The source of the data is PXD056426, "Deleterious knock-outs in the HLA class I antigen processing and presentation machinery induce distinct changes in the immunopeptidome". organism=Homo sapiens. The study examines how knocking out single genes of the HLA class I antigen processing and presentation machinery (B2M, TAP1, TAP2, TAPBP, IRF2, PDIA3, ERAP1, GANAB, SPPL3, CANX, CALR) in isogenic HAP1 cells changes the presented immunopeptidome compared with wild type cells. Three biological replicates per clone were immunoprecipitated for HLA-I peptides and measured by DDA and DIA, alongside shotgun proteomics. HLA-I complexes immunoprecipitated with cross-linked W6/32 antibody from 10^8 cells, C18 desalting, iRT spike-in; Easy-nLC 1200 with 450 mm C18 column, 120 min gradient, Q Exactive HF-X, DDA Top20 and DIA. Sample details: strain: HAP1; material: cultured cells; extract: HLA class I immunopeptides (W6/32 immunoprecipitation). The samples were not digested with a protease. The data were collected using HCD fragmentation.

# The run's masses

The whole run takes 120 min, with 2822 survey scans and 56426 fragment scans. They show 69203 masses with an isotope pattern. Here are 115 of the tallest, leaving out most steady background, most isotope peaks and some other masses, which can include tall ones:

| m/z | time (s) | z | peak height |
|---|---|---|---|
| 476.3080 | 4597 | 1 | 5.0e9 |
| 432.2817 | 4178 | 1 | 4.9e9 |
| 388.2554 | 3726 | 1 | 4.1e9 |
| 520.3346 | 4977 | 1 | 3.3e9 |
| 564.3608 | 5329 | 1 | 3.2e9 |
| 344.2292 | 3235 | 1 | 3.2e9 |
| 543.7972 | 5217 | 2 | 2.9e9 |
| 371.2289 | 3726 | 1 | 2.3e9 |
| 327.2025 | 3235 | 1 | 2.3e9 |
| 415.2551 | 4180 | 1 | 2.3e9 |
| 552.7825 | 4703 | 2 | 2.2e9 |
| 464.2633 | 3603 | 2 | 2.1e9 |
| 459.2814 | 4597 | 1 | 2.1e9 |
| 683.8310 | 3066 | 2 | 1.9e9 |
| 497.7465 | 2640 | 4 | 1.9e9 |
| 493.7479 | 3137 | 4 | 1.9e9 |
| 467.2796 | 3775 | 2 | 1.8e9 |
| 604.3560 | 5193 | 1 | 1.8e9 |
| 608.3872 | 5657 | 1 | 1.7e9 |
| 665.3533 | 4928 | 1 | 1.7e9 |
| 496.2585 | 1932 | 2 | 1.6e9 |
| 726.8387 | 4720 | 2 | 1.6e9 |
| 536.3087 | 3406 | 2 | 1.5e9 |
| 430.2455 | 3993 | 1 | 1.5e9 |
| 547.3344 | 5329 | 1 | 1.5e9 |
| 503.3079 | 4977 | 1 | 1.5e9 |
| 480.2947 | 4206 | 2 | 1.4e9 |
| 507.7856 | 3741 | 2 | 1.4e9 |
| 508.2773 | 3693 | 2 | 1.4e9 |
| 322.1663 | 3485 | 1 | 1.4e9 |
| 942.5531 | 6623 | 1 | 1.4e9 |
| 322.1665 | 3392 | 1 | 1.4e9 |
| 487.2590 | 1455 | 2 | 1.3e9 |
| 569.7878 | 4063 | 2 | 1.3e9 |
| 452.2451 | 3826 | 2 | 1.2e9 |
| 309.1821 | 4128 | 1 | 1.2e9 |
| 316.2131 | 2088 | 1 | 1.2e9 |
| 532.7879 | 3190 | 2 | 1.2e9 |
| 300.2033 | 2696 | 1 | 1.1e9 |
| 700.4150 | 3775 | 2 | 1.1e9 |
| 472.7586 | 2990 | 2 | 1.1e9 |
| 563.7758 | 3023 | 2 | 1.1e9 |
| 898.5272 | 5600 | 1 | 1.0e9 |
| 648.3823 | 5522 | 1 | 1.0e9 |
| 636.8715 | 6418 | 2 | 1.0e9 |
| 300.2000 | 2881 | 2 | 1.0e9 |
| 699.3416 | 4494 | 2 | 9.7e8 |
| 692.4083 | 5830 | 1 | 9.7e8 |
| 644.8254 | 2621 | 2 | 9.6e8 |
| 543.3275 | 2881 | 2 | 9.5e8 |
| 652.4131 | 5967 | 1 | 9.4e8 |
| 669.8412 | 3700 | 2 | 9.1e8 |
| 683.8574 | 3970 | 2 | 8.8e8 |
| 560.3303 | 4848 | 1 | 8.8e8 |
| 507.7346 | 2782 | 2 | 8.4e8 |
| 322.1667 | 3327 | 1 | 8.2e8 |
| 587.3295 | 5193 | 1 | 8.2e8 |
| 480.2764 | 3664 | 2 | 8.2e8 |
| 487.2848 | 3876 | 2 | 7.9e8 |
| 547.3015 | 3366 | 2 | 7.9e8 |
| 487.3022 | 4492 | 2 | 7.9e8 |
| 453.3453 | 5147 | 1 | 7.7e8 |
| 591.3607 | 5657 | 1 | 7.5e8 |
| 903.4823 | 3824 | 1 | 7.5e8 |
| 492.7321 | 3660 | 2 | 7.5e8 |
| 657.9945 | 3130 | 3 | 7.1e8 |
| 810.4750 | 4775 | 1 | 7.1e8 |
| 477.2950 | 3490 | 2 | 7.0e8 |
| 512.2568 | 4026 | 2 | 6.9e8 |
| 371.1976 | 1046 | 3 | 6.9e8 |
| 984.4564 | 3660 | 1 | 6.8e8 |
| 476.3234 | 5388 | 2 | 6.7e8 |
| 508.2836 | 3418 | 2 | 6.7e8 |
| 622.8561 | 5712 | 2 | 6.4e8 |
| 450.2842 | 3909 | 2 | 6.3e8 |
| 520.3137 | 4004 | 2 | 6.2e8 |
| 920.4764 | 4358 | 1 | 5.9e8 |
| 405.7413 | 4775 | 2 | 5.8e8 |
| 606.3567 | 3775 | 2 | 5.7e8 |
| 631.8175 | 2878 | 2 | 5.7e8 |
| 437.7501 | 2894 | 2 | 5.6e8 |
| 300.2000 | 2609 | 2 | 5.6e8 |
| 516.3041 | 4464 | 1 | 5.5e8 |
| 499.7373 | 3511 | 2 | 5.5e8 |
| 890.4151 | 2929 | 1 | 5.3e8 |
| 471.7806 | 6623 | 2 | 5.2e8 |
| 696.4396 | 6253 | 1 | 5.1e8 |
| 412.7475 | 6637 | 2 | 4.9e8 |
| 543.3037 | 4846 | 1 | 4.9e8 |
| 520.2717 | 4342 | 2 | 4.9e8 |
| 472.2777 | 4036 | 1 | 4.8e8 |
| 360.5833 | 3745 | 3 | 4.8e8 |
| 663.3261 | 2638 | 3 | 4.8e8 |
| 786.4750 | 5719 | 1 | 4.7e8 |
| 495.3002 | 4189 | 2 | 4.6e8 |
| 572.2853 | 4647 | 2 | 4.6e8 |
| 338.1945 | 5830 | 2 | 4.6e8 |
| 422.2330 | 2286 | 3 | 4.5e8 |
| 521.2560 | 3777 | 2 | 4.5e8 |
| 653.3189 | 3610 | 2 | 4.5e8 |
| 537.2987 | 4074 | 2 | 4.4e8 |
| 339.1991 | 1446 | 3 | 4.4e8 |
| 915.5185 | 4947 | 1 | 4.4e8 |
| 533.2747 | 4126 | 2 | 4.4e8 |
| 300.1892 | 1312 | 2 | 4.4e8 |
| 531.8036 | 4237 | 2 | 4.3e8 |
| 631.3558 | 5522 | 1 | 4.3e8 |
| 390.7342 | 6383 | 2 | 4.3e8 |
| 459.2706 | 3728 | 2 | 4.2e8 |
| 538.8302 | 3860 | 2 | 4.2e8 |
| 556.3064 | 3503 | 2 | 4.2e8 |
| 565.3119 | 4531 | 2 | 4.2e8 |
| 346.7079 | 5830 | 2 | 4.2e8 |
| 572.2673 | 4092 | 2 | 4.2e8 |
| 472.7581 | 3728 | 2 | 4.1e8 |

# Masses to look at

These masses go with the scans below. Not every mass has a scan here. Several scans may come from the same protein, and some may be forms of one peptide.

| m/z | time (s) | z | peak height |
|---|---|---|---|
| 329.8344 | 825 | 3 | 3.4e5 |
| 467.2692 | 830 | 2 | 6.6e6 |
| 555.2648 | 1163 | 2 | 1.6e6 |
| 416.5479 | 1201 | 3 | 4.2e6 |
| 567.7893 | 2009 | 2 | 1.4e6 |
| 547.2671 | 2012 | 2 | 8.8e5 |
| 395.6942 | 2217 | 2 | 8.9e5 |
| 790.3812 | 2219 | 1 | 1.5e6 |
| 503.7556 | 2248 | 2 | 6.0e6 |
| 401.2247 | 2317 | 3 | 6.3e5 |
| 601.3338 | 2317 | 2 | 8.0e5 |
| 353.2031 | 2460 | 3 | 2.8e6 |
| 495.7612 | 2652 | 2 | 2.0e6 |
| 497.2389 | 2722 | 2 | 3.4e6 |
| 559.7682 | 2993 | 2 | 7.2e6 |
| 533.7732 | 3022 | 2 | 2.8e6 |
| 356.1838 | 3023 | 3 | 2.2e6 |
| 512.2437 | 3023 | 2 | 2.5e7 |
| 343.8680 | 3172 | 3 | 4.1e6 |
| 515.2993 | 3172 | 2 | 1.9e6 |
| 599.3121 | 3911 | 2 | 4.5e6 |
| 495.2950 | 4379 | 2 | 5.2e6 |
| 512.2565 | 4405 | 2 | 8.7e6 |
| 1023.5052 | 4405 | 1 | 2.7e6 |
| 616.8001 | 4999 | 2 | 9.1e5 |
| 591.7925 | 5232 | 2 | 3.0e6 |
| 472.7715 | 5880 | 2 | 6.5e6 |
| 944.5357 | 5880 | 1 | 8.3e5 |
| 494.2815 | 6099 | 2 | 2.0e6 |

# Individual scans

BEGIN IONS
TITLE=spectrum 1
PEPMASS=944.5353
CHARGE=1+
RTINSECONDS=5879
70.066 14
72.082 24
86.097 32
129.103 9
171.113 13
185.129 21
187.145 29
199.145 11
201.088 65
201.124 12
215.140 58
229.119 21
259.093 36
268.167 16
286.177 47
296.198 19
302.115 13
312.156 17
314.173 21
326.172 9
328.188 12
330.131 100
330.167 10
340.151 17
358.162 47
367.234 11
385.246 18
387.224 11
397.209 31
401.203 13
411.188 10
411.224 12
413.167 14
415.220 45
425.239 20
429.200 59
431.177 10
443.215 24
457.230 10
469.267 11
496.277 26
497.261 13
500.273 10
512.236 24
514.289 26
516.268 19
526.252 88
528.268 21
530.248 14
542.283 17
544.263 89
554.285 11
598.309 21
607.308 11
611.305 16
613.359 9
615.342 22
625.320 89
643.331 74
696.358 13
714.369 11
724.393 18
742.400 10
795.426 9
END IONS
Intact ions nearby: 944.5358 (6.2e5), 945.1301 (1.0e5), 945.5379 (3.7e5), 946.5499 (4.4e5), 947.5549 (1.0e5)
Sequences that fit:
* TLAEEVVAL, probability 0.99
Peak assignments:
imm(V) 72.08
imm(L/I) 86.10
y2-H2O 185.13
a2 187.15
b2 215.14
b3 286.18
LAE internal 314.17
EVV internal 328.19
AEE internal 330.13
EEV-H2O internal 340.15
EEV internal 358.16
a4 387.22
b4-H2O 397.21
b4 415.22
AEEV internal 429.20
LAEE internal 443.22
EEVV internal 457.23
a5 516.27
b5-H2O 526.25
b5 544.26
b6-H2O 625.32
b6 643.33
b7-H2O 724.39
b7 742.40
b8-H2O 795.43

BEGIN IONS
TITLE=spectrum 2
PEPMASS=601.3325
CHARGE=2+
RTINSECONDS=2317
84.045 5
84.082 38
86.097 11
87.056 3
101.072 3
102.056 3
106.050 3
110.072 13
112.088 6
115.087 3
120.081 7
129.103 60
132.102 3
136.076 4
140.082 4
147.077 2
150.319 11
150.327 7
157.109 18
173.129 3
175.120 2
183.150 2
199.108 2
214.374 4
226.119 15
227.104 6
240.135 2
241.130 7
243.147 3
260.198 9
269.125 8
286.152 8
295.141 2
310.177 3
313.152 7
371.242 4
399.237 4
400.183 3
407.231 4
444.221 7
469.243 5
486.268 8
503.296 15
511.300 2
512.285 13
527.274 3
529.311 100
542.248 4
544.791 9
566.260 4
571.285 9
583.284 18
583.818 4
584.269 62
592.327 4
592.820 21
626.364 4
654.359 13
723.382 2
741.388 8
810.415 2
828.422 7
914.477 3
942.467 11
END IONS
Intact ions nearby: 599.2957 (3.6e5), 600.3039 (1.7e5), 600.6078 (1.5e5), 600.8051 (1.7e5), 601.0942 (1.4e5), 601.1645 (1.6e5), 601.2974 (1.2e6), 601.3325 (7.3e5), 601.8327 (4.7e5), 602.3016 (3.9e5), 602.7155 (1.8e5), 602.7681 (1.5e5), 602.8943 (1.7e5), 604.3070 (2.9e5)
Sequences that fit:
* REASPLSSNKL, probability 0.99
Peak assignments:
imm(E-H2O) 84.05
imm(K-NH3) 84.08
imm(L/I) 86.10
imm(N) 87.06
imm(E) 102.06
imm(R-NH3) 112.09
y1 132.10
y2 260.20
b2-NH3 269.13
b2 286.15
b4 444.22
b10-NH3^2+ 527.27
precursor-H2O^2+ 592.33
precursor-NH3^2+ 592.82
a6 626.36
b6 654.36
b7-H2O 723.38
b7 741.39
b8-H2O 810.42
b8 828.42
a9 914.48
b9 942.47

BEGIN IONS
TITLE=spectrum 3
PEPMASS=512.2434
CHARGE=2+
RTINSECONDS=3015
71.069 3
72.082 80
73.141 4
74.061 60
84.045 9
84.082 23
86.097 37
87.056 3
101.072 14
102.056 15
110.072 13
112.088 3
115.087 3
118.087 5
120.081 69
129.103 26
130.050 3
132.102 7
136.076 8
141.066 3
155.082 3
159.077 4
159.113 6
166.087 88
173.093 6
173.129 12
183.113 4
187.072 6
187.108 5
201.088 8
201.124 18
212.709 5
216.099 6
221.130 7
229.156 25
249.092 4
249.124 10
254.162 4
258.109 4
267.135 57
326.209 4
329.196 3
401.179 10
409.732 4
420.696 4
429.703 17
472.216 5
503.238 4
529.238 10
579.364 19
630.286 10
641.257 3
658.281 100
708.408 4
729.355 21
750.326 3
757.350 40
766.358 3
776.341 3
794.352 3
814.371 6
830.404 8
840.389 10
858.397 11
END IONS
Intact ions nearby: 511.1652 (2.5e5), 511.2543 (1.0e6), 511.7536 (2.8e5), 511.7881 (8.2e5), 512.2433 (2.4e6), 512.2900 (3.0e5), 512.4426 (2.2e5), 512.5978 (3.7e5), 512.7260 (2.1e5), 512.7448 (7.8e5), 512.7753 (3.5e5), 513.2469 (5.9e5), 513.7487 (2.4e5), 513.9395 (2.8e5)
Sequences that fit:
* REDAGEVTF, probability 0.99
Peak assignments:
imm(V) 72.08
imm(T) 74.06
imm(E-H2O) 84.05
imm(E) 102.06
imm(R-NH3) 112.09
imm(F) 120.08
DA-CO internal 159.08
y1 166.09
VT-CO internal 173.13
VT-H2O internal 183.11
DA internal 187.07
VT internal 201.12
y2-H2O 249.12
AGE internal 258.11
y2 267.14
b3 401.18
b8-H2O^2+ 420.70
b8^2+ 429.70
b4 472.22
precursor-H2O^2+ 503.24
b5 529.24
a6 630.29
b6-NH3 641.26
b6 658.28
a7 729.36
b7 757.35
a8 830.40
b8-H2O 840.39
b8 858.40

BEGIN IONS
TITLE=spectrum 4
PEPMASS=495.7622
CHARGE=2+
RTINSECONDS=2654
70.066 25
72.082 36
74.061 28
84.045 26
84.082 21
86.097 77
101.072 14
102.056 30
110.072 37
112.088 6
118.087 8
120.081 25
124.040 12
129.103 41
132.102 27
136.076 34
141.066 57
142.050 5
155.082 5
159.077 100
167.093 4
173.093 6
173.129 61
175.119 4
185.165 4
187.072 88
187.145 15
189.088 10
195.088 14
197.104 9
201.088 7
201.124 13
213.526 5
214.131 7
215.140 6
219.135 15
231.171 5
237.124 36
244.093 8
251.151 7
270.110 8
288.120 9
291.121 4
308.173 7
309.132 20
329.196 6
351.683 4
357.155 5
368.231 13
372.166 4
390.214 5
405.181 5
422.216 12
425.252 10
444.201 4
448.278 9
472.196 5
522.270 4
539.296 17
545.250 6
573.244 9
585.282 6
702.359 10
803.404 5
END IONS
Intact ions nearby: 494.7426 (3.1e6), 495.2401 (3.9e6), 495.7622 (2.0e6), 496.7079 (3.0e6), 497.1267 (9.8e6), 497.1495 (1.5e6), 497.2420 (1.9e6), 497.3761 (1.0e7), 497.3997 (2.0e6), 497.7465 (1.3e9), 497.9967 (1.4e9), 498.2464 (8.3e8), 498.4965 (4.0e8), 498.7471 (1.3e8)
Sequences that fit:
* GEENLKTSI, probability 0.70
Peak assignments:
imm(T) 74.06
imm(E-H2O) 84.05
imm(K-NH3) 84.08
imm(L/I) 86.10
imm(E) 102.06
y1 132.10
a2 159.08
b2 187.07
y2-H2O 201.12
y2 219.14
a3 288.12
y6-H2O^2+ 329.20
y4 448.28

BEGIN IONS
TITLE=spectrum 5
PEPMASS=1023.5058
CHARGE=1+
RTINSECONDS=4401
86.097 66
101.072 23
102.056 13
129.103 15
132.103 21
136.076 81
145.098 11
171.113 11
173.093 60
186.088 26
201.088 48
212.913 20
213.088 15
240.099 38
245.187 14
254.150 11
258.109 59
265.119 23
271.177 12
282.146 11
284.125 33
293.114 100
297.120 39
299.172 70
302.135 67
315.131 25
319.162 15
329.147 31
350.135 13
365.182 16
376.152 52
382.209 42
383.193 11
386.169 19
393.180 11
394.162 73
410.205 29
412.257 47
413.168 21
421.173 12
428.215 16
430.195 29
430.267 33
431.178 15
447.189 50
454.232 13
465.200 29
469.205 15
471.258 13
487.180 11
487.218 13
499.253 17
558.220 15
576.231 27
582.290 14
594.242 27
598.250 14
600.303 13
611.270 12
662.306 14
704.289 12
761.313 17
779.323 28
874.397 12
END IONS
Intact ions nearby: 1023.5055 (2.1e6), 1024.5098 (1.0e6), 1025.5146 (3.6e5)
Sequences that fit:
* YETAEQGLL, probability 0.99
Peak assignments:
imm(L/I) 86.10
imm(Q) 101.07
imm(E) 102.06
y1 132.10
imm(Y) 136.08
y2 245.19
a2 265.12
ETA-H2O internal 284.13
b2 293.11
EQG-H2O internal 297.12
QGL internal 299.17
ETA internal 302.14
EQG internal 315.13
AEQ internal 329.15
AEQG internal 386.17
b3 394.16
y4-H2O 412.26
EQGL internal 428.22
TAEQ internal 430.20
y4 430.27
ETAE internal 431.18
b4-H2O 447.19
b4 465.20
b5-H2O 576.23
b5 594.24
b6-H2O 704.29
b7-H2O 761.31
b7 779.32
b8-H2O 874.40

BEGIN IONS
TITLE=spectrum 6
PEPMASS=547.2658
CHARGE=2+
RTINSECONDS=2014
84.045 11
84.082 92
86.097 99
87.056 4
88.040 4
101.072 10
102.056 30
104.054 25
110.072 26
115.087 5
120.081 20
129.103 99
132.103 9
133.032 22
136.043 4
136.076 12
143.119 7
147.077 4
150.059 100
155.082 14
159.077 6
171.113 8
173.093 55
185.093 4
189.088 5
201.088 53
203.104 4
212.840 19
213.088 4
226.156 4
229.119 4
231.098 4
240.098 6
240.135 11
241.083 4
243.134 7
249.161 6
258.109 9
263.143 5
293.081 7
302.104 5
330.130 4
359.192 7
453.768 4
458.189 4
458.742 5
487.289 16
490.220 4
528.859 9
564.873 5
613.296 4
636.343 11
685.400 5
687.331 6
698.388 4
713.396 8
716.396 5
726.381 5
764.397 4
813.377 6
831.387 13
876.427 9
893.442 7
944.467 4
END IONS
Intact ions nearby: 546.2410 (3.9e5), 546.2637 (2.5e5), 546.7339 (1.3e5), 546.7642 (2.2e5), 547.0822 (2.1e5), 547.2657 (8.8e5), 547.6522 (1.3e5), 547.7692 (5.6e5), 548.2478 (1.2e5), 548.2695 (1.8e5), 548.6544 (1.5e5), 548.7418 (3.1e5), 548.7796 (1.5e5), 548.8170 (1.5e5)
Sequences that fit:
* AEEQKTSGIM, probability 0.99
Peak assignments:
imm(E-H2O) 84.05
imm(K-NH3) 84.08
imm(L/I) 86.10
imm(Q) 101.07
imm(E) 102.06
imm(M) 104.05
GI-CO internal 143.12
y1 150.06
GI internal 171.11
a2 173.09
TS internal 189.09
b2 201.09
EQ-H2O internal 240.10
EQ internal 258.11
y2 263.14
b3 330.13
TSGI internal 359.19
b4 458.19
y6 636.34
b6 687.33
y7 764.40
b8-H2O 813.38
b8 831.39
y8 893.44
b9 944.47

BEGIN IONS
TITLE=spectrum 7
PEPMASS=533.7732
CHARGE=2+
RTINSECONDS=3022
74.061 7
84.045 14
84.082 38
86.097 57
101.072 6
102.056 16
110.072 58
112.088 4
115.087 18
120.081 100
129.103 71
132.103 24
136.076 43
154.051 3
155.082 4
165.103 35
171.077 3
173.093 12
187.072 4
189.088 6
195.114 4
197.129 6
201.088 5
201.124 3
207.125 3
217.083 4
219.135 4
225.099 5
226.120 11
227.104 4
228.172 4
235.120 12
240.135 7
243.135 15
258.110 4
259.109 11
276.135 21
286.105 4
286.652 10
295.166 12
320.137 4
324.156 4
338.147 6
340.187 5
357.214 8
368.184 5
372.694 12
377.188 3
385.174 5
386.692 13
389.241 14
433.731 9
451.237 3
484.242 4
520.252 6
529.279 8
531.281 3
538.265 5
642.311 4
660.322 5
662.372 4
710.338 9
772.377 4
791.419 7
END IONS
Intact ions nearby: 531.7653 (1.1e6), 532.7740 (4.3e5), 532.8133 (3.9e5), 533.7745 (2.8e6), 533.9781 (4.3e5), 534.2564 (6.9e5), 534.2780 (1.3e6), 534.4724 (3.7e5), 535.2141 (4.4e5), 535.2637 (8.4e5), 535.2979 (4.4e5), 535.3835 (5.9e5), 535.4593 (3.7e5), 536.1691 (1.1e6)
Sequences that fit:
* AEHSLPHYL, probability 0.98
Peak assignments:
imm(E-H2O) 84.05
imm(L/I) 86.10
imm(E) 102.06
imm(H) 110.07
y1 132.10
imm(Y) 136.08
a2 173.09
b2 201.09
y2 295.17
b3-H2O 320.14
b3 338.15
b7^2+ 386.69
y7^2+ 433.73
b5-H2O 520.25
y4 529.28
b5 538.27
b7 772.38

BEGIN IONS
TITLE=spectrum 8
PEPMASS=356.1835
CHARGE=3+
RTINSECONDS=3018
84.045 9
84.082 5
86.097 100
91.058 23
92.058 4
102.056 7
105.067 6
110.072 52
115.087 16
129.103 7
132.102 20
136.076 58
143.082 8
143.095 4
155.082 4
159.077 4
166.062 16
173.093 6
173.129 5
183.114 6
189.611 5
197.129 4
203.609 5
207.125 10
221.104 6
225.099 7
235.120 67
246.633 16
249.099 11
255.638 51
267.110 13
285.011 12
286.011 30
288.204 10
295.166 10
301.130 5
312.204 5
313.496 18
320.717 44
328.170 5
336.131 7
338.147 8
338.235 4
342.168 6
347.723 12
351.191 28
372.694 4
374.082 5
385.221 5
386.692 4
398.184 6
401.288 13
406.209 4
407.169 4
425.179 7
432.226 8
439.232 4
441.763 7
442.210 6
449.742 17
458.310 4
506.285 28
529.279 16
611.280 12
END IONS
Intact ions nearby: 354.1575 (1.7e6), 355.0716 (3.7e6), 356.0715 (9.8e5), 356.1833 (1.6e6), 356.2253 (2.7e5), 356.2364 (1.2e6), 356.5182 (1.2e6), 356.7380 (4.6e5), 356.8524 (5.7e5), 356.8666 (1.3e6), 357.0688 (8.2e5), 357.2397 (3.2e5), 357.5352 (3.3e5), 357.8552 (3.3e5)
The same neutral mass as scan 7, at another charge and at about the same time. Shared peaks include that scan's b3, b7^2+, y1, y2 and y4.
Sequences that fit:
* AEHSLPHYL, probability 0.99
Peak assignments:
imm(E-H2O) 84.05
imm(L/I) 86.10
imm(E) 102.06
imm(H) 110.07
y1 132.10
imm(Y) 136.08
a2 173.09
y2 295.17
b3 338.15
b7^2+ 386.69
PHY internal 398.18
b4-H2O 407.17
b4 425.18
y3 432.23
y4 529.28

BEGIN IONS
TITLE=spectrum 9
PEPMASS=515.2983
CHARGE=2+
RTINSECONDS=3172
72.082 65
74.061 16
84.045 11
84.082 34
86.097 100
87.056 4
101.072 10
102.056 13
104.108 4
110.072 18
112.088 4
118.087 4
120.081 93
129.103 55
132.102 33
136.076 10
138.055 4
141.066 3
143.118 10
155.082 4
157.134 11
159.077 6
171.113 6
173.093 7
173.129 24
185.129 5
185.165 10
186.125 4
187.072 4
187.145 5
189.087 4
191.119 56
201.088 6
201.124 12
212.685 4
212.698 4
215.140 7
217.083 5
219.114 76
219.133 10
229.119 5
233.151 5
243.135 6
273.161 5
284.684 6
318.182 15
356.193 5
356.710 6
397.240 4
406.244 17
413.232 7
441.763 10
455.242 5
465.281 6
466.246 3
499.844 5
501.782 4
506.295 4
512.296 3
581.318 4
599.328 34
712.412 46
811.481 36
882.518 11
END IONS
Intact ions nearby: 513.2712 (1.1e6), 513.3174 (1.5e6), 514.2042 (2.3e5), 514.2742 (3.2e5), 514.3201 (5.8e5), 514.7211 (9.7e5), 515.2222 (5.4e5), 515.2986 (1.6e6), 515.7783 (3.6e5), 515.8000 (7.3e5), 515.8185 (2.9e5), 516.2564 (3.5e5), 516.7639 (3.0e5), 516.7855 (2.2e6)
Sequences that fit:
* FAVISRHSL, probability 0.99
Peak assignments:
imm(V) 72.08
imm(L/I) 86.10
imm(H) 110.07
imm(R-NH3) 112.09
imm(F) 120.08
y1 132.10
AV-CO internal 143.12
AV internal 171.11
a2 191.12
y2-H2O 201.12
b2 219.11
y2 219.13
b3 318.18
y3 356.19
y6^2+ 356.71
y7-H2O^2+ 397.24
y7^2+ 406.24
y8^2+ 441.76
precursor-H2O^2+ 506.30
y4 512.30
y5-H2O 581.32
y5 599.33
y6 712.41
y7 811.48
y8 882.52

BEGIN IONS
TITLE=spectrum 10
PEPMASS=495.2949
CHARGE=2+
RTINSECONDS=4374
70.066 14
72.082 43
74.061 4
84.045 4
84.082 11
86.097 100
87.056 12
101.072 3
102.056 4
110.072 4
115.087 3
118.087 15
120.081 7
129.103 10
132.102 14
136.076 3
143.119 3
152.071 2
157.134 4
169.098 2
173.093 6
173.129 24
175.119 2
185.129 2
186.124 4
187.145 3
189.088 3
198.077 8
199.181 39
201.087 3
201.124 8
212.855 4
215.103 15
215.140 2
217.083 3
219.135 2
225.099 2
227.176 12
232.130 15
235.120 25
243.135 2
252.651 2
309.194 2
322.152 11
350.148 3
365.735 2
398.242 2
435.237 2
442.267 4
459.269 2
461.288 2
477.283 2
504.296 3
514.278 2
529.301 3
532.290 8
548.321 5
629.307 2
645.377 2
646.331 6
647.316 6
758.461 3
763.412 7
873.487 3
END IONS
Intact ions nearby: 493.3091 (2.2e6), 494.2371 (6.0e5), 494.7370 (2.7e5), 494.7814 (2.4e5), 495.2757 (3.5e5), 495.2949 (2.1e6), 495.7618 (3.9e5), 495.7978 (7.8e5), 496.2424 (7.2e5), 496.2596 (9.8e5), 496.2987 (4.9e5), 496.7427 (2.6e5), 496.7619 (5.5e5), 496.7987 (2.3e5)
Sequences that fit:
* ILPHSPINV, probability 0.99
Peak assignments:
imm(P) 70.07
imm(V) 72.08
imm(L/I) 86.10
imm(N) 87.06
imm(H) 110.07
y1 118.09
a2 199.18
y2-NH3 215.10
HS internal 225.10
b2 227.18
y2 232.13
PH internal 235.12
PHS internal 322.15
LPHS internal 435.24
y4 442.27
b4 461.29
y5 529.30
PHSPI internal 532.29
b5 548.32
b6 645.38
PHSPIN internal 646.33
b7 758.46
y7 763.41

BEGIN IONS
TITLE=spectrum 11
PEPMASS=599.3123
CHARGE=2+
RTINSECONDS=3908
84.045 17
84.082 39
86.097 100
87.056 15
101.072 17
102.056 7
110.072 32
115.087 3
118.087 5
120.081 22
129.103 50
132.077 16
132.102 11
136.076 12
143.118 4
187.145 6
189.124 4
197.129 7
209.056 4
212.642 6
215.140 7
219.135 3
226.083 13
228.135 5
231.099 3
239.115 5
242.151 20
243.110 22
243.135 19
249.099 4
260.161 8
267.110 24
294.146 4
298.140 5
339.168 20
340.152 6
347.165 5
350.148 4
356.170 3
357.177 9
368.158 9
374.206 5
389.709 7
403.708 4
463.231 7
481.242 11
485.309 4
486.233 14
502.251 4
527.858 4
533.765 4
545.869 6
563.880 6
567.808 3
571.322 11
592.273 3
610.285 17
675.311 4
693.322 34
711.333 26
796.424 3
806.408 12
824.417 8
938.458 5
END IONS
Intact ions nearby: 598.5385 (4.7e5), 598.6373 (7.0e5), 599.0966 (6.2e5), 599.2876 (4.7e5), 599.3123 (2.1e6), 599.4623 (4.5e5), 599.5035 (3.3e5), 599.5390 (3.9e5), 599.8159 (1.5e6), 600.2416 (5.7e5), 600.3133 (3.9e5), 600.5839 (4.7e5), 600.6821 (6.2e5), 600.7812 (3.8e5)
Sequences that fit:
* HETIETINQL, probability 0.99
Peak assignments:
imm(E-H2O) 84.05
imm(L/I) 86.10
imm(N) 87.06
imm(Q) 101.07
imm(E) 102.06
imm(H) 110.07
y1 132.10
TI-CO internal 187.15
TI-H2O internal 197.13
TI internal 215.14
IN internal 228.14
ET internal 231.10
a2 239.12
y2-H2O 242.15
NQ internal 243.11
y2-NH3 243.14
b2-H2O 249.10
y2 260.16
b2 267.11
b6-H2O^2+ 347.17
b3-H2O 350.15
b6^2+ 356.17
y3-NH3 357.18
b3 368.16
y3 374.21
b7-H2O^2+ 403.71
b4-H2O 463.23
b4 481.24
b9^2+ 533.77
b5-H2O 592.27
b5 610.29
b6-H2O 693.32
b6 711.33
a7 796.42
b7-H2O 806.41
b7 824.42
b8 938.46

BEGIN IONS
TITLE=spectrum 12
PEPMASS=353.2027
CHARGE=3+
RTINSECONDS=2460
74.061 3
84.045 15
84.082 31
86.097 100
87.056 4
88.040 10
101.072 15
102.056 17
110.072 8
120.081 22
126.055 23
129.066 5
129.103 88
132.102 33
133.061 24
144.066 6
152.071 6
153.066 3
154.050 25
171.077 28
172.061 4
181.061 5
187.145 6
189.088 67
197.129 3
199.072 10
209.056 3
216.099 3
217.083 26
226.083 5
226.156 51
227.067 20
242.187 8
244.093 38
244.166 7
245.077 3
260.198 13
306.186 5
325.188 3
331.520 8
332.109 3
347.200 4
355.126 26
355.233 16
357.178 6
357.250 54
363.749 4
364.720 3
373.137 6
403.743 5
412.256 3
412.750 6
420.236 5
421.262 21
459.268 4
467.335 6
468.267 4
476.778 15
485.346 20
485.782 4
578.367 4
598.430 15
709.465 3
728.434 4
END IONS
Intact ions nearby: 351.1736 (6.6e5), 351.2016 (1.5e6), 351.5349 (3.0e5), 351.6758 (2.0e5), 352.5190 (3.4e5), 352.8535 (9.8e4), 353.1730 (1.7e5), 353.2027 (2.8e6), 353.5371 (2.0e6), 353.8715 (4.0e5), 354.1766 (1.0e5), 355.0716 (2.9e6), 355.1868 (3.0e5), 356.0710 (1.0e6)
Sequences that fit:
* SEDQLKPKL, probability 0.99
Peak assignments:
imm(E-H2O) 84.05
imm(K-NH3) 84.08
imm(L/I) 86.10
imm(D) 88.04
imm(Q) 101.07
imm(E) 102.06
y1 132.10
a2 189.09
b2-H2O 199.07
DQ-CO internal 216.10
b2 217.08
KP internal 226.16
ED-H2O internal 227.07
y2-H2O 242.19
DQ internal 244.09
ED internal 245.08
y2 260.20
b3 332.11
precursor-H2O^3+ 347.20
EDQ-H2O internal 355.13
y6-NH3^2+ 355.23
DQL internal 357.18
y3 357.25
y6^2+ 363.75
EDQ internal 373.14
y7-H2O^2+ 412.26
y7-NH3^2+ 412.75
y7^2+ 421.26
y4-H2O 467.34
y8-H2O^2+ 476.78
y4 485.35
y8^2+ 485.78
y5 598.43
y6-NH3 709.47

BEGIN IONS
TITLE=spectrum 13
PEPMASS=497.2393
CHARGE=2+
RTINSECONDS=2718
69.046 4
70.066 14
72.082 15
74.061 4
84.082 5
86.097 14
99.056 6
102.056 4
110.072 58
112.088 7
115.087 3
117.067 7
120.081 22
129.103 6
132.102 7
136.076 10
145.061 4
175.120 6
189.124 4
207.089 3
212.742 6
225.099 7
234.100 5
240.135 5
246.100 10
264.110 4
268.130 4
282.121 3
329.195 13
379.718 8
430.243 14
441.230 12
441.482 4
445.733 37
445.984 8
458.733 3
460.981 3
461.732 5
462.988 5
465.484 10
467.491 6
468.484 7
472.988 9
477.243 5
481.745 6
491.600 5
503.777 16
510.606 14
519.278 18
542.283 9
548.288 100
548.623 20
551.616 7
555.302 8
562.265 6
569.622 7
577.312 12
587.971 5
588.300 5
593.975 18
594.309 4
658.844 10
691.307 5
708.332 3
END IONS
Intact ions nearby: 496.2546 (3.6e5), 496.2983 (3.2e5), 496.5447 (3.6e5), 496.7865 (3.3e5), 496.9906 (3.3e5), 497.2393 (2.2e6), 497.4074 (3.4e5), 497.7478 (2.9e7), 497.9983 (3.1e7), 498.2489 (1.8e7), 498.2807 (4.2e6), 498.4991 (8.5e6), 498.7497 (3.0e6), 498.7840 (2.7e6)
Sequences that fit:
* REFEENGL, probability 0.90
Peak assignments:
imm(L/I) 86.10
imm(E) 102.06
imm(R-NH3) 112.09
imm(F) 120.08
y1 132.10
y2 189.12
b4 562.27
b5 691.31

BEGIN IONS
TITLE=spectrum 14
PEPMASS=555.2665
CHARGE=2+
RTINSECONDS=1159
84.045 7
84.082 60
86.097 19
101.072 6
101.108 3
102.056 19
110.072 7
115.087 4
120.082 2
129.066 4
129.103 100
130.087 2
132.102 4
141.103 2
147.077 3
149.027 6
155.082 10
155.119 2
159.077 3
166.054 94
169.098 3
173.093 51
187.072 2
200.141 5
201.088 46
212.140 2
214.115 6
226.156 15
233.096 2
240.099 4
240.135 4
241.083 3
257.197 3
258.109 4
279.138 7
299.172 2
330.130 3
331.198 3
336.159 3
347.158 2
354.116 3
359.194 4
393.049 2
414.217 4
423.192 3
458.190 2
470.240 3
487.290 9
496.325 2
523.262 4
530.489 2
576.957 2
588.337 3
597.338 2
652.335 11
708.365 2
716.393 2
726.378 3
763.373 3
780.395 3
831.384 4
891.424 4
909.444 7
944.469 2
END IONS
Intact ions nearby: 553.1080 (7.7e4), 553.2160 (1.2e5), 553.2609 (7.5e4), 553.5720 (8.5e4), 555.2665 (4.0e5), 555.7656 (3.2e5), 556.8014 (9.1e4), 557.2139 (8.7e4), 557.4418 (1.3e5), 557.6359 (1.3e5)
Compared with scan 6, the neutral mass is about 16.00 Da heavier. Shared peaks include scan 6's b2, b3, b4, b8 and b9. Moved by the same mass: that scan's y2 to 279.14, y6 to 652.34, y7 to 780.40, y8 to 909.44.
Sequences that fit:
* AEEQKTSGIM[Oxidation], probability 0.99
Peak assignments:
imm(E-H2O) 84.05
imm(K-NH3) 84.08
imm(L/I) 86.10
imm(Q) 101.07
imm(K) 101.11
imm(E) 102.06
y1 166.05
a2 173.09
b2 201.09
EQ-H2O internal 240.10
EQ internal 258.11
y2 279.14
b3 330.13
y3 336.16
y4-CH4SO 359.19
y4 423.19
b4 458.19
precursor-CH4SO^2+ 523.26
y6-CH4SO 588.34
y6 652.34
y7-CH4SO 716.39
y7-NH3 763.37
y7 780.40
b8 831.38
y8-H2O 891.42
y8 909.44
b9 944.47

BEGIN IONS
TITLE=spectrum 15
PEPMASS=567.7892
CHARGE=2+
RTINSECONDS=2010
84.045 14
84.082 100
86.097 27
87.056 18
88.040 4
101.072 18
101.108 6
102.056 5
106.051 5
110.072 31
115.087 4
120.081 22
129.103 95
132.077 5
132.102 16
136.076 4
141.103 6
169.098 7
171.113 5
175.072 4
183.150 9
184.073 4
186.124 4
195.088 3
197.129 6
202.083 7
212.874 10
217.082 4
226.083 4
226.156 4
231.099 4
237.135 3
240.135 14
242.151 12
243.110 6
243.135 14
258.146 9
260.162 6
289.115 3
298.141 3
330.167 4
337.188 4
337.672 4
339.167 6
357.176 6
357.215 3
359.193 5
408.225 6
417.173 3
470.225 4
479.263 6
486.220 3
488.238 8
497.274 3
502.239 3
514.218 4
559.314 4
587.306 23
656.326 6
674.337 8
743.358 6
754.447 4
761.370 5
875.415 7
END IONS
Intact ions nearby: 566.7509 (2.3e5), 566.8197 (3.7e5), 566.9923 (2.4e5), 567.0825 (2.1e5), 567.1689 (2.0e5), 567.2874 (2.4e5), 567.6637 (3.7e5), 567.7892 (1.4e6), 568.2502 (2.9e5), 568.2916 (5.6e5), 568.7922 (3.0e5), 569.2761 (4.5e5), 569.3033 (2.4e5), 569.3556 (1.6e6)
Sequences that fit:
* KETEVSSNQL, probability 0.99
Peak assignments:
imm(E-H2O) 84.05
imm(K-NH3) 84.08
imm(L/I) 86.10
imm(N) 87.06
imm(Q) 101.07
a1 101.11
imm(E) 102.06
y1 132.10
b2-H2O 240.14
y2-H2O 242.15
y2-NH3 243.14
b2 258.15
y2 260.16
SSN internal 289.12
TEV internal 330.17
b6^2+ 337.67
y3-NH3 357.18
b3 359.19
SSNQ internal 417.17
b4-H2O 470.23
b4 488.24
b9^2+ 502.24
a5 559.31
b5 587.31
b6-H2O 656.33
b6 674.34
b7-H2O 743.36
b7 761.37
b8 875.42

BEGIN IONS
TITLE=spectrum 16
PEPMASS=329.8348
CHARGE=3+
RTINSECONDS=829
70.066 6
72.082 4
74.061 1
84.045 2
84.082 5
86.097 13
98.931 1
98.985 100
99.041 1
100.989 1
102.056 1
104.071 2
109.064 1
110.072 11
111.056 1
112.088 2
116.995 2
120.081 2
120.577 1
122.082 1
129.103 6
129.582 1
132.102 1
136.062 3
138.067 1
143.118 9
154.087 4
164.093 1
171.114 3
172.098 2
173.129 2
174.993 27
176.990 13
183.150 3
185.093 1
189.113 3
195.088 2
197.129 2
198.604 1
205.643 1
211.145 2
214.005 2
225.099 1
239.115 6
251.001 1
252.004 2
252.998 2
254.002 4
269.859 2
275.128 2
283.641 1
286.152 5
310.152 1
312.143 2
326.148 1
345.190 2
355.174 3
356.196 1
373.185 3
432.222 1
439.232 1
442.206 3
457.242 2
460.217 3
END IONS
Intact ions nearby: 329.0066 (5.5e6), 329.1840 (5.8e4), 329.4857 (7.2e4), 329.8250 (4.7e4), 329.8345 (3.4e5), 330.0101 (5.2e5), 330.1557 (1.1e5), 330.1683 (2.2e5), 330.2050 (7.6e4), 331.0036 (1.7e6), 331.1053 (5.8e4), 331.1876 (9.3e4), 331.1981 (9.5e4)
Sequences that fit:
* RESSATHSL, probability 0.99
Peak assignments:
imm(T) 74.06
imm(E-H2O) 84.05
imm(L/I) 86.10
imm(E) 102.06
imm(H) 110.07
imm(R-NH3) 112.09
y1 132.10
b2 286.15
a3 345.19
b3-H2O 355.17
y3 356.20
b3 373.19
a4 432.22
y4-H2O 439.23
b4-H2O 442.21
y4 457.24
b4 460.22

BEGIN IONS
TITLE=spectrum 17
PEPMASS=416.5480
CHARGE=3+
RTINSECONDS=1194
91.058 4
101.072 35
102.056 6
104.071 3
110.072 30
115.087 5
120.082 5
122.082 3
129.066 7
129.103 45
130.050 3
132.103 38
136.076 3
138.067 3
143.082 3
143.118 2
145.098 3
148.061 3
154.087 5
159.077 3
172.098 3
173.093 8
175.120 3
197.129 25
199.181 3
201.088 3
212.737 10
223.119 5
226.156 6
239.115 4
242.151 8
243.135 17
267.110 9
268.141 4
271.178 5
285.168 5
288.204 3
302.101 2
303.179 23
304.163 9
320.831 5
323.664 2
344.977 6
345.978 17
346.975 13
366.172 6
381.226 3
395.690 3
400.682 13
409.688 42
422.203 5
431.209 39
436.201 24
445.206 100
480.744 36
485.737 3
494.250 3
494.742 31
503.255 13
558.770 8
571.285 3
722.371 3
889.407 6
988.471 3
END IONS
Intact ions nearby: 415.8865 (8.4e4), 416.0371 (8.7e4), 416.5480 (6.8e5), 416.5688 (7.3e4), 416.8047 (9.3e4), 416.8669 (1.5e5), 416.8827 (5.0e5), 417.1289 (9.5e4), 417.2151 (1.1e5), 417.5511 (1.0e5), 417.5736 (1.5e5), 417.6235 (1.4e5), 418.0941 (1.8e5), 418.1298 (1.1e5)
Sequences that fit:
* HENRHGSAVQI, probability 0.99
Peak assignments:
imm(Q) 101.07
imm(E) 102.06
imm(H) 110.07
y1 132.10
SA internal 159.08
a2 239.12
y2-H2O 242.15
y2-NH3 243.14
b2 267.11
b6^2+ 366.17
b7-H2O^2+ 400.68
b7^2+ 409.69
b8-H2O^2+ 436.20
b8^2+ 445.21
b9-H2O^2+ 485.74
b9^2+ 494.74
b10^2+ 558.77
b8 889.41
b9 988.47

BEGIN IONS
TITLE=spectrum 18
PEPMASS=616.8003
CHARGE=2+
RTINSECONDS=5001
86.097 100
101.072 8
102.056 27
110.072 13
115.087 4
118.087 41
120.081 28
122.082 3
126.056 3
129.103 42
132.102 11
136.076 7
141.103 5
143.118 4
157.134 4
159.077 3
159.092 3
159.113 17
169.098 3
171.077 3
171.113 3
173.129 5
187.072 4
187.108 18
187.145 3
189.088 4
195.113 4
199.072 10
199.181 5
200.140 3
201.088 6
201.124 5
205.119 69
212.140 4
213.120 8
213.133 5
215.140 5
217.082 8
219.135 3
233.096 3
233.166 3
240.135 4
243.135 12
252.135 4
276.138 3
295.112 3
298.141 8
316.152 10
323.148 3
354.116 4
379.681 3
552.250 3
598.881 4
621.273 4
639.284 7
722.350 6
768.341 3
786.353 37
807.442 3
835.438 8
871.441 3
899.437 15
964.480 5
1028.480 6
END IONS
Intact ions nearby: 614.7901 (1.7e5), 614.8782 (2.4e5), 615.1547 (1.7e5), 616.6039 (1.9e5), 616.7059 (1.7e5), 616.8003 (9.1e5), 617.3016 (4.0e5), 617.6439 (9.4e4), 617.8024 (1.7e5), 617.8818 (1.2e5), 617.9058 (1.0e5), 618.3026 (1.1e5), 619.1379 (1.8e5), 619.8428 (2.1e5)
Sequences that fit:
* KM[Oxidation]FESFIESV, probability 0.99
Peak assignments:
imm(L/I) 86.10
imm(E) 102.06
y1 118.09
imm(F) 120.08
y2-H2O 187.11
ES-CO internal 189.09
ES-H2O internal 199.07
y2 205.12
b2-CH4SO 212.14
IE-CO internal 215.14
ES internal 217.08
IE internal 243.14
b2 276.14
M[Oxidation]F internal 295.11
y3-H2O 316.15
b4 552.25
b5-H2O 621.27
b5 639.28
b6-CH4SO 722.35
b6-H2O 768.34
b6 786.35
b7-CH4SO 835.44
a7 871.44
b7 899.44
b8-CH4SO 964.48
b8 1028.48

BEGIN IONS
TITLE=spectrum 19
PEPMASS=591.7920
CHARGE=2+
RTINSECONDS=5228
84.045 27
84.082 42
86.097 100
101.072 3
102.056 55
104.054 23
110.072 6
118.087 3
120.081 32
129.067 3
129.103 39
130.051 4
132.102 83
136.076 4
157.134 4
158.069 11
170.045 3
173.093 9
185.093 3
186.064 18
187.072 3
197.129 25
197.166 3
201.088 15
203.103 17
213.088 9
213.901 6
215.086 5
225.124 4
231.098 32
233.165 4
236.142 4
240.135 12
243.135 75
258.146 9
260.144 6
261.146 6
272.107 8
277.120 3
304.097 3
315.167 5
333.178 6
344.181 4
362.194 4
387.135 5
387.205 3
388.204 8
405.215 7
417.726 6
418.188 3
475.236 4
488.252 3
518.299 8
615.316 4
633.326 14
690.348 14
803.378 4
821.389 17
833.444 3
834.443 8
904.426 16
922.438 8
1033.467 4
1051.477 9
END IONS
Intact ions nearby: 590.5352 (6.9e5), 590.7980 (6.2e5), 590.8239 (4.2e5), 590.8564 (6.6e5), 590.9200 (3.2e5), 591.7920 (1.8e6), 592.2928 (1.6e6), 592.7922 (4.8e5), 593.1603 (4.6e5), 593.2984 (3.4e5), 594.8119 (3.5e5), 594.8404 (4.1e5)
Sequences that fit:
* KEFLDGMTEL, probability 0.99
Peak assignments:
imm(E-H2O) 84.05
imm(K-NH3) 84.08
imm(L/I) 86.10
imm(E) 102.06
imm(M) 104.05
imm(F) 120.08
y1 132.10
TE-CO internal 203.10
TE-H2O internal 213.09
TE internal 231.10
b2-H2O 240.14
y2-H2O 243.14
b2 258.15
y2 261.15
EF internal 277.12
DGM internal 304.10
y3-H2O 344.18
y3 362.19
b3-H2O 387.21
b3 405.22
b4 518.30
b5-H2O 615.32
b5 633.33
b6 690.35
b7-H2O 803.38
b7 821.39
b8-H2O 904.43
b8 922.44
b9-H2O 1033.47
b9 1051.48

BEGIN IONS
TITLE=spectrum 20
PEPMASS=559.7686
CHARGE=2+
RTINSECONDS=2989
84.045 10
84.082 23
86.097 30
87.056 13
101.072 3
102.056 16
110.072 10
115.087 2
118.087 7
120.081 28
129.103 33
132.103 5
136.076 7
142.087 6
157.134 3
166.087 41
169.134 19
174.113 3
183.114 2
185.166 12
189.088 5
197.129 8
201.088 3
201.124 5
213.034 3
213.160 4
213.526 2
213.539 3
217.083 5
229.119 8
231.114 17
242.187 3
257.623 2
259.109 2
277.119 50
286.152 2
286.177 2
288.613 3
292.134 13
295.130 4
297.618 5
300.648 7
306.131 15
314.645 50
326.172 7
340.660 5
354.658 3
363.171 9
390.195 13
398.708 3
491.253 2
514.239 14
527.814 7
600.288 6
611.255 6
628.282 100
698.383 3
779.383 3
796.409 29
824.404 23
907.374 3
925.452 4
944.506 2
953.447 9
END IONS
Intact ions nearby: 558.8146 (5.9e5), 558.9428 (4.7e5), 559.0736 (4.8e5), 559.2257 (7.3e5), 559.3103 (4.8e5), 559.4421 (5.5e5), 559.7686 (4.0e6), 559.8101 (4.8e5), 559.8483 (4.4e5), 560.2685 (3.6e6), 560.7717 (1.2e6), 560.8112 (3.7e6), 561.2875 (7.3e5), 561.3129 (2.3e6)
Sequences that fit:
* RENNNPVEF, probability 0.99
Peak assignments:
imm(E-H2O) 84.05
imm(N) 87.06
imm(E) 102.06
imm(F) 120.08
y1 166.09
PV-CO internal 169.13
PV internal 197.13
VE-CO internal 201.12
VE internal 229.12
b4^2+ 257.62
y2-H2O 277.12
b2 286.15
y2 295.13
b5-NH3^2+ 306.13
b5^2+ 314.65
PVE internal 326.17
b6-NH3^2+ 354.66
b6^2+ 363.17
y4 491.25
b4 514.24
a5 600.29
b5-NH3 611.26
b5 628.28
a7 796.41
b7 824.40
a8 925.45
b8 953.45

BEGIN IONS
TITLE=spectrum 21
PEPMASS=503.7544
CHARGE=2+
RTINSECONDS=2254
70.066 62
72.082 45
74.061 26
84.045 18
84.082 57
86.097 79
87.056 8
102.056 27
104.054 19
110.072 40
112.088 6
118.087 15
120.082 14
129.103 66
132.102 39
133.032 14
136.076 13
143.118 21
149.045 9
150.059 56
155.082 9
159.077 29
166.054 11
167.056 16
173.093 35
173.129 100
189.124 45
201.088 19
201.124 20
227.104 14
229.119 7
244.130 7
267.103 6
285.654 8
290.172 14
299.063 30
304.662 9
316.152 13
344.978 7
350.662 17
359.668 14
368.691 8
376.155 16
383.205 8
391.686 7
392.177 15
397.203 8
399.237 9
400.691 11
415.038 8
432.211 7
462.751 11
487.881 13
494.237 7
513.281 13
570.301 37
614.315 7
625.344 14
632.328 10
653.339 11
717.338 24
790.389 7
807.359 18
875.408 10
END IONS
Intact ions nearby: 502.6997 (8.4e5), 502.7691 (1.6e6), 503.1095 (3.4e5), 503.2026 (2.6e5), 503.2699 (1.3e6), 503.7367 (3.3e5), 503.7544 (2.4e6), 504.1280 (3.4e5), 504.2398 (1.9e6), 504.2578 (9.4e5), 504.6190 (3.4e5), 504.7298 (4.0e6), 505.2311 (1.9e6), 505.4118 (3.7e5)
Sequences that fit:
* REINGM[Oxidation]TGL, probability 0.99
Peak assignments:
imm(T) 74.06
imm(E-H2O) 84.05
imm(L/I) 86.10
imm(N) 87.06
imm(E) 102.06
imm(M) 104.05
imm(R-NH3) 112.09
y1 132.10
y2 189.12
b5^2+ 285.65
y3 290.17
b6-NH3^2+ 350.66
b3 399.24
b7-H2O^2+ 400.69
b4 513.28
b5 570.30
b6-CH4SO 653.34
b6 717.34
b8 875.41
Further peaks fit a co-eluting peptide: SLDKTSPEM, 2+, precursor 504.24. Ions: y1 150.06, b2 201.12, b3 316.15, y3 376.16, b6 632.33, y7 807.36

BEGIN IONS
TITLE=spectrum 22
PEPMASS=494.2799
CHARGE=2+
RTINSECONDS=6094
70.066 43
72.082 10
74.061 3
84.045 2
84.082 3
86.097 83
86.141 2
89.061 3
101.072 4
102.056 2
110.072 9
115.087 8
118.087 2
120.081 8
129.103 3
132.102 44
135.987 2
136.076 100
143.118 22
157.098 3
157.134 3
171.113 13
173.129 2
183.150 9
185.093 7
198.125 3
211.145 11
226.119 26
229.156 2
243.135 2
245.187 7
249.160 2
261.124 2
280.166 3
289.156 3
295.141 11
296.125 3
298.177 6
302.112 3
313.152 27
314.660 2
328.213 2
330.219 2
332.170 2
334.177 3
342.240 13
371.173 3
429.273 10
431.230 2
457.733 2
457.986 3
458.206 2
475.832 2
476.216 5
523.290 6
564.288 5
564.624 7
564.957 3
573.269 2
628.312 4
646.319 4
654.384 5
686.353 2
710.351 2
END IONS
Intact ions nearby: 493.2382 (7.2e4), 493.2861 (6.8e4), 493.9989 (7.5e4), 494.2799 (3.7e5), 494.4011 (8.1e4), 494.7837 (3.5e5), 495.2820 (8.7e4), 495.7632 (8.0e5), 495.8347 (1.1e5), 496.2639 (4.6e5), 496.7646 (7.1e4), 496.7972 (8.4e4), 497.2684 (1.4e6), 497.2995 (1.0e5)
Sequences that fit:
* GLYPQSPLL, probability 0.99
Peak assignments:
imm(P) 70.07
imm(Q-NH3) 84.05
imm(L/I) 86.10
imm(Q) 101.07
y1 132.10
imm(Y) 136.08
a2 143.12
SP-CO internal 157.10
b2 171.11
PL-CO internal 183.15
SP internal 185.09
PQ-CO internal 198.13
PL internal 211.15
PQ internal 226.12
y2 245.19
YP internal 261.12
SPL-H2O internal 280.17
PQS-H2O internal 295.14
SPL internal 298.18
PQS internal 313.15
b3 334.18
y3 342.24
y4 429.27
b4 431.23
YPQS internal 476.22
PQSPL internal 523.29
b6-H2O 628.31
b6 646.32
y6 654.38

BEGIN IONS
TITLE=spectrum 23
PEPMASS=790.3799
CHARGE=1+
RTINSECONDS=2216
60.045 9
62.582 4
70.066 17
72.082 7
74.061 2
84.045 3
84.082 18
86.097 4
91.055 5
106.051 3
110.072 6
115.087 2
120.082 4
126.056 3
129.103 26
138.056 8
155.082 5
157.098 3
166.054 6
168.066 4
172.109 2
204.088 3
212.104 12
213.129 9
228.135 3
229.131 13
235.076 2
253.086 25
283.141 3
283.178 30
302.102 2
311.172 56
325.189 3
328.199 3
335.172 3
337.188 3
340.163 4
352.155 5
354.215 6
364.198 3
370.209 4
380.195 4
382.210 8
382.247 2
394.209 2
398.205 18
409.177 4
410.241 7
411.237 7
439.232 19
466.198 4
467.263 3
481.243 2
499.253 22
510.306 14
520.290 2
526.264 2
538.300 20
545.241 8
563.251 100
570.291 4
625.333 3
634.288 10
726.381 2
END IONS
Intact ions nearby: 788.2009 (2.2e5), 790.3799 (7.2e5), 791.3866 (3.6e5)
Sequences that fit:
* VGAPGGVSM[Oxidation], probability 0.99
Peak assignments:
imm(S) 60.05
imm(P) 70.07
imm(V) 72.08
a2 129.10
PG internal 155.08
b2 157.10
y1 166.05
PGG internal 212.10
b3 228.14
y2-H2O 235.08
y2 253.09
GAPG internal 283.14
PGGV internal 311.17
b4 325.19
y3 352.16
a5 354.22
b5-H2O 364.20
b5 382.21
PGGVS internal 398.21
y4 409.18
a6 411.24
b6 439.23
y5 466.20
y6-CH4SO 499.25
a7 510.31
b7-H2O 520.29
b7 538.30
y6-H2O 545.24
y6 563.25
y7-CH4SO 570.29
b8 625.33
y7 634.29
precursor-CH4SO 726.38

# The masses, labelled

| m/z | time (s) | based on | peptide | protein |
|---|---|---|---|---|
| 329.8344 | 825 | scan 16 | RESSATHSL | ICE1 |
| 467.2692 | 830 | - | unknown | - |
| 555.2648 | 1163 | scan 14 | AEEQKTSGIM[Oxidation] | COX14 |
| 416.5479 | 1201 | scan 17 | HENRHGSAVQI | PTPRG |
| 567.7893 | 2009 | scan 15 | KETEVSSNQL | PTPRG |
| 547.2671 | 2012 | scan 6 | AEEQKTSGIM | COX14 |
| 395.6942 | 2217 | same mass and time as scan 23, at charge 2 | VGAPGGVSM[Oxidation] | GOPC |
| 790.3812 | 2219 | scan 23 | VGAPGGVSM[Oxidation] | GOPC |
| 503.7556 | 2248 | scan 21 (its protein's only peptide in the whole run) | REINGM[Oxidation]TGL | UBA6 (rests on one peptide) |
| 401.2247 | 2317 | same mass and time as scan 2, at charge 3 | REASPLSSNKL | ZNF711 |
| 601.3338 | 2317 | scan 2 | REASPLSSNKL | ZNF711 |
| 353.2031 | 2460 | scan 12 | SEDQLKPKL | HERC2 |
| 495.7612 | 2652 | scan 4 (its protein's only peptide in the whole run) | GEENLKTSI (uncertain) | TARBP1, if the peptide is right (rests on one peptide) |
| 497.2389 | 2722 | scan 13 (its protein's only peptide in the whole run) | REFEENGL | HTATSF1 (rests on one peptide) |
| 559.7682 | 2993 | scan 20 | RENNNPVEF | ICE1 |
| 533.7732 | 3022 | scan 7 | AEHSLPHYL | CERCAM |
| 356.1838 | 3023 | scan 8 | AEHSLPHYL | CERCAM |
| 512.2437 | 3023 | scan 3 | REDAGEVTF | OBSL1 |
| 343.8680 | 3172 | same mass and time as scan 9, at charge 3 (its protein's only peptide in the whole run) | FAVISRHSL | ABCC1 (rests on one peptide) |
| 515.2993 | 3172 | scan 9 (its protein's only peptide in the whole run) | FAVISRHSL | ABCC1 (rests on one peptide) |
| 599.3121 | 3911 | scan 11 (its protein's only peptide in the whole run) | HETIETINQL | SMARCD1 (rests on one peptide) |
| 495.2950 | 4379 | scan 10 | ILPHSPINV | HERC2 (or a close relative) |
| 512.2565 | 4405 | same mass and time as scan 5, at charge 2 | YETAEQGLL | ZNF711 (or a close relative) |
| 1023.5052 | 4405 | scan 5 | YETAEQGLL | ZNF711 (or a close relative) |
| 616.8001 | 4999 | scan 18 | KM[Oxidation]FESFIESV | PRKAR2A |
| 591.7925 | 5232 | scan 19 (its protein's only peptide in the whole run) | KEFLDGMTEL | DCUN1D2 (rests on one peptide) |
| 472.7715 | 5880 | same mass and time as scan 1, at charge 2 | TLAEEVVAL | HERC2 (or a close relative) |
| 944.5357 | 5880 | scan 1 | TLAEEVVAL | HERC2 (or a close relative) |
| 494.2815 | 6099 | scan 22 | GLYPQSPLL | HERC2 (or a close relative) |

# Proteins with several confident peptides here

- Scans 1, 10, 12 and 22: 4 peptides of E3 ubiquitin-protein ligase HERC2 (HERC2, O95714). These scans cover residues 1584-1592, 1628-1636, 2141-2149 and 4128-4136 of its 4834 residues. 3 of the peptides could also come from a close relative.
- Scans 2 and 5: 2 peptides of Zinc finger protein 711 (ZNF711, Q9Y462). These scans cover residues 456-466 and 483-491 of its 761 residues. 1 of the peptides could also come from a close relative.
- Scans 15 and 17: 2 peptides of Receptor-type tyrosine-protein phosphatase gamma (PTPRG, P23470). These scans cover residues 39-49 and 1123-1132 of its 1445 residues.
- Scans 16 and 20: 2 peptides of Little elongation complex subunit 1 (ICE1, Q9Y2F5). These scans cover residues 450-458 and 839-847 of its 2266 residues.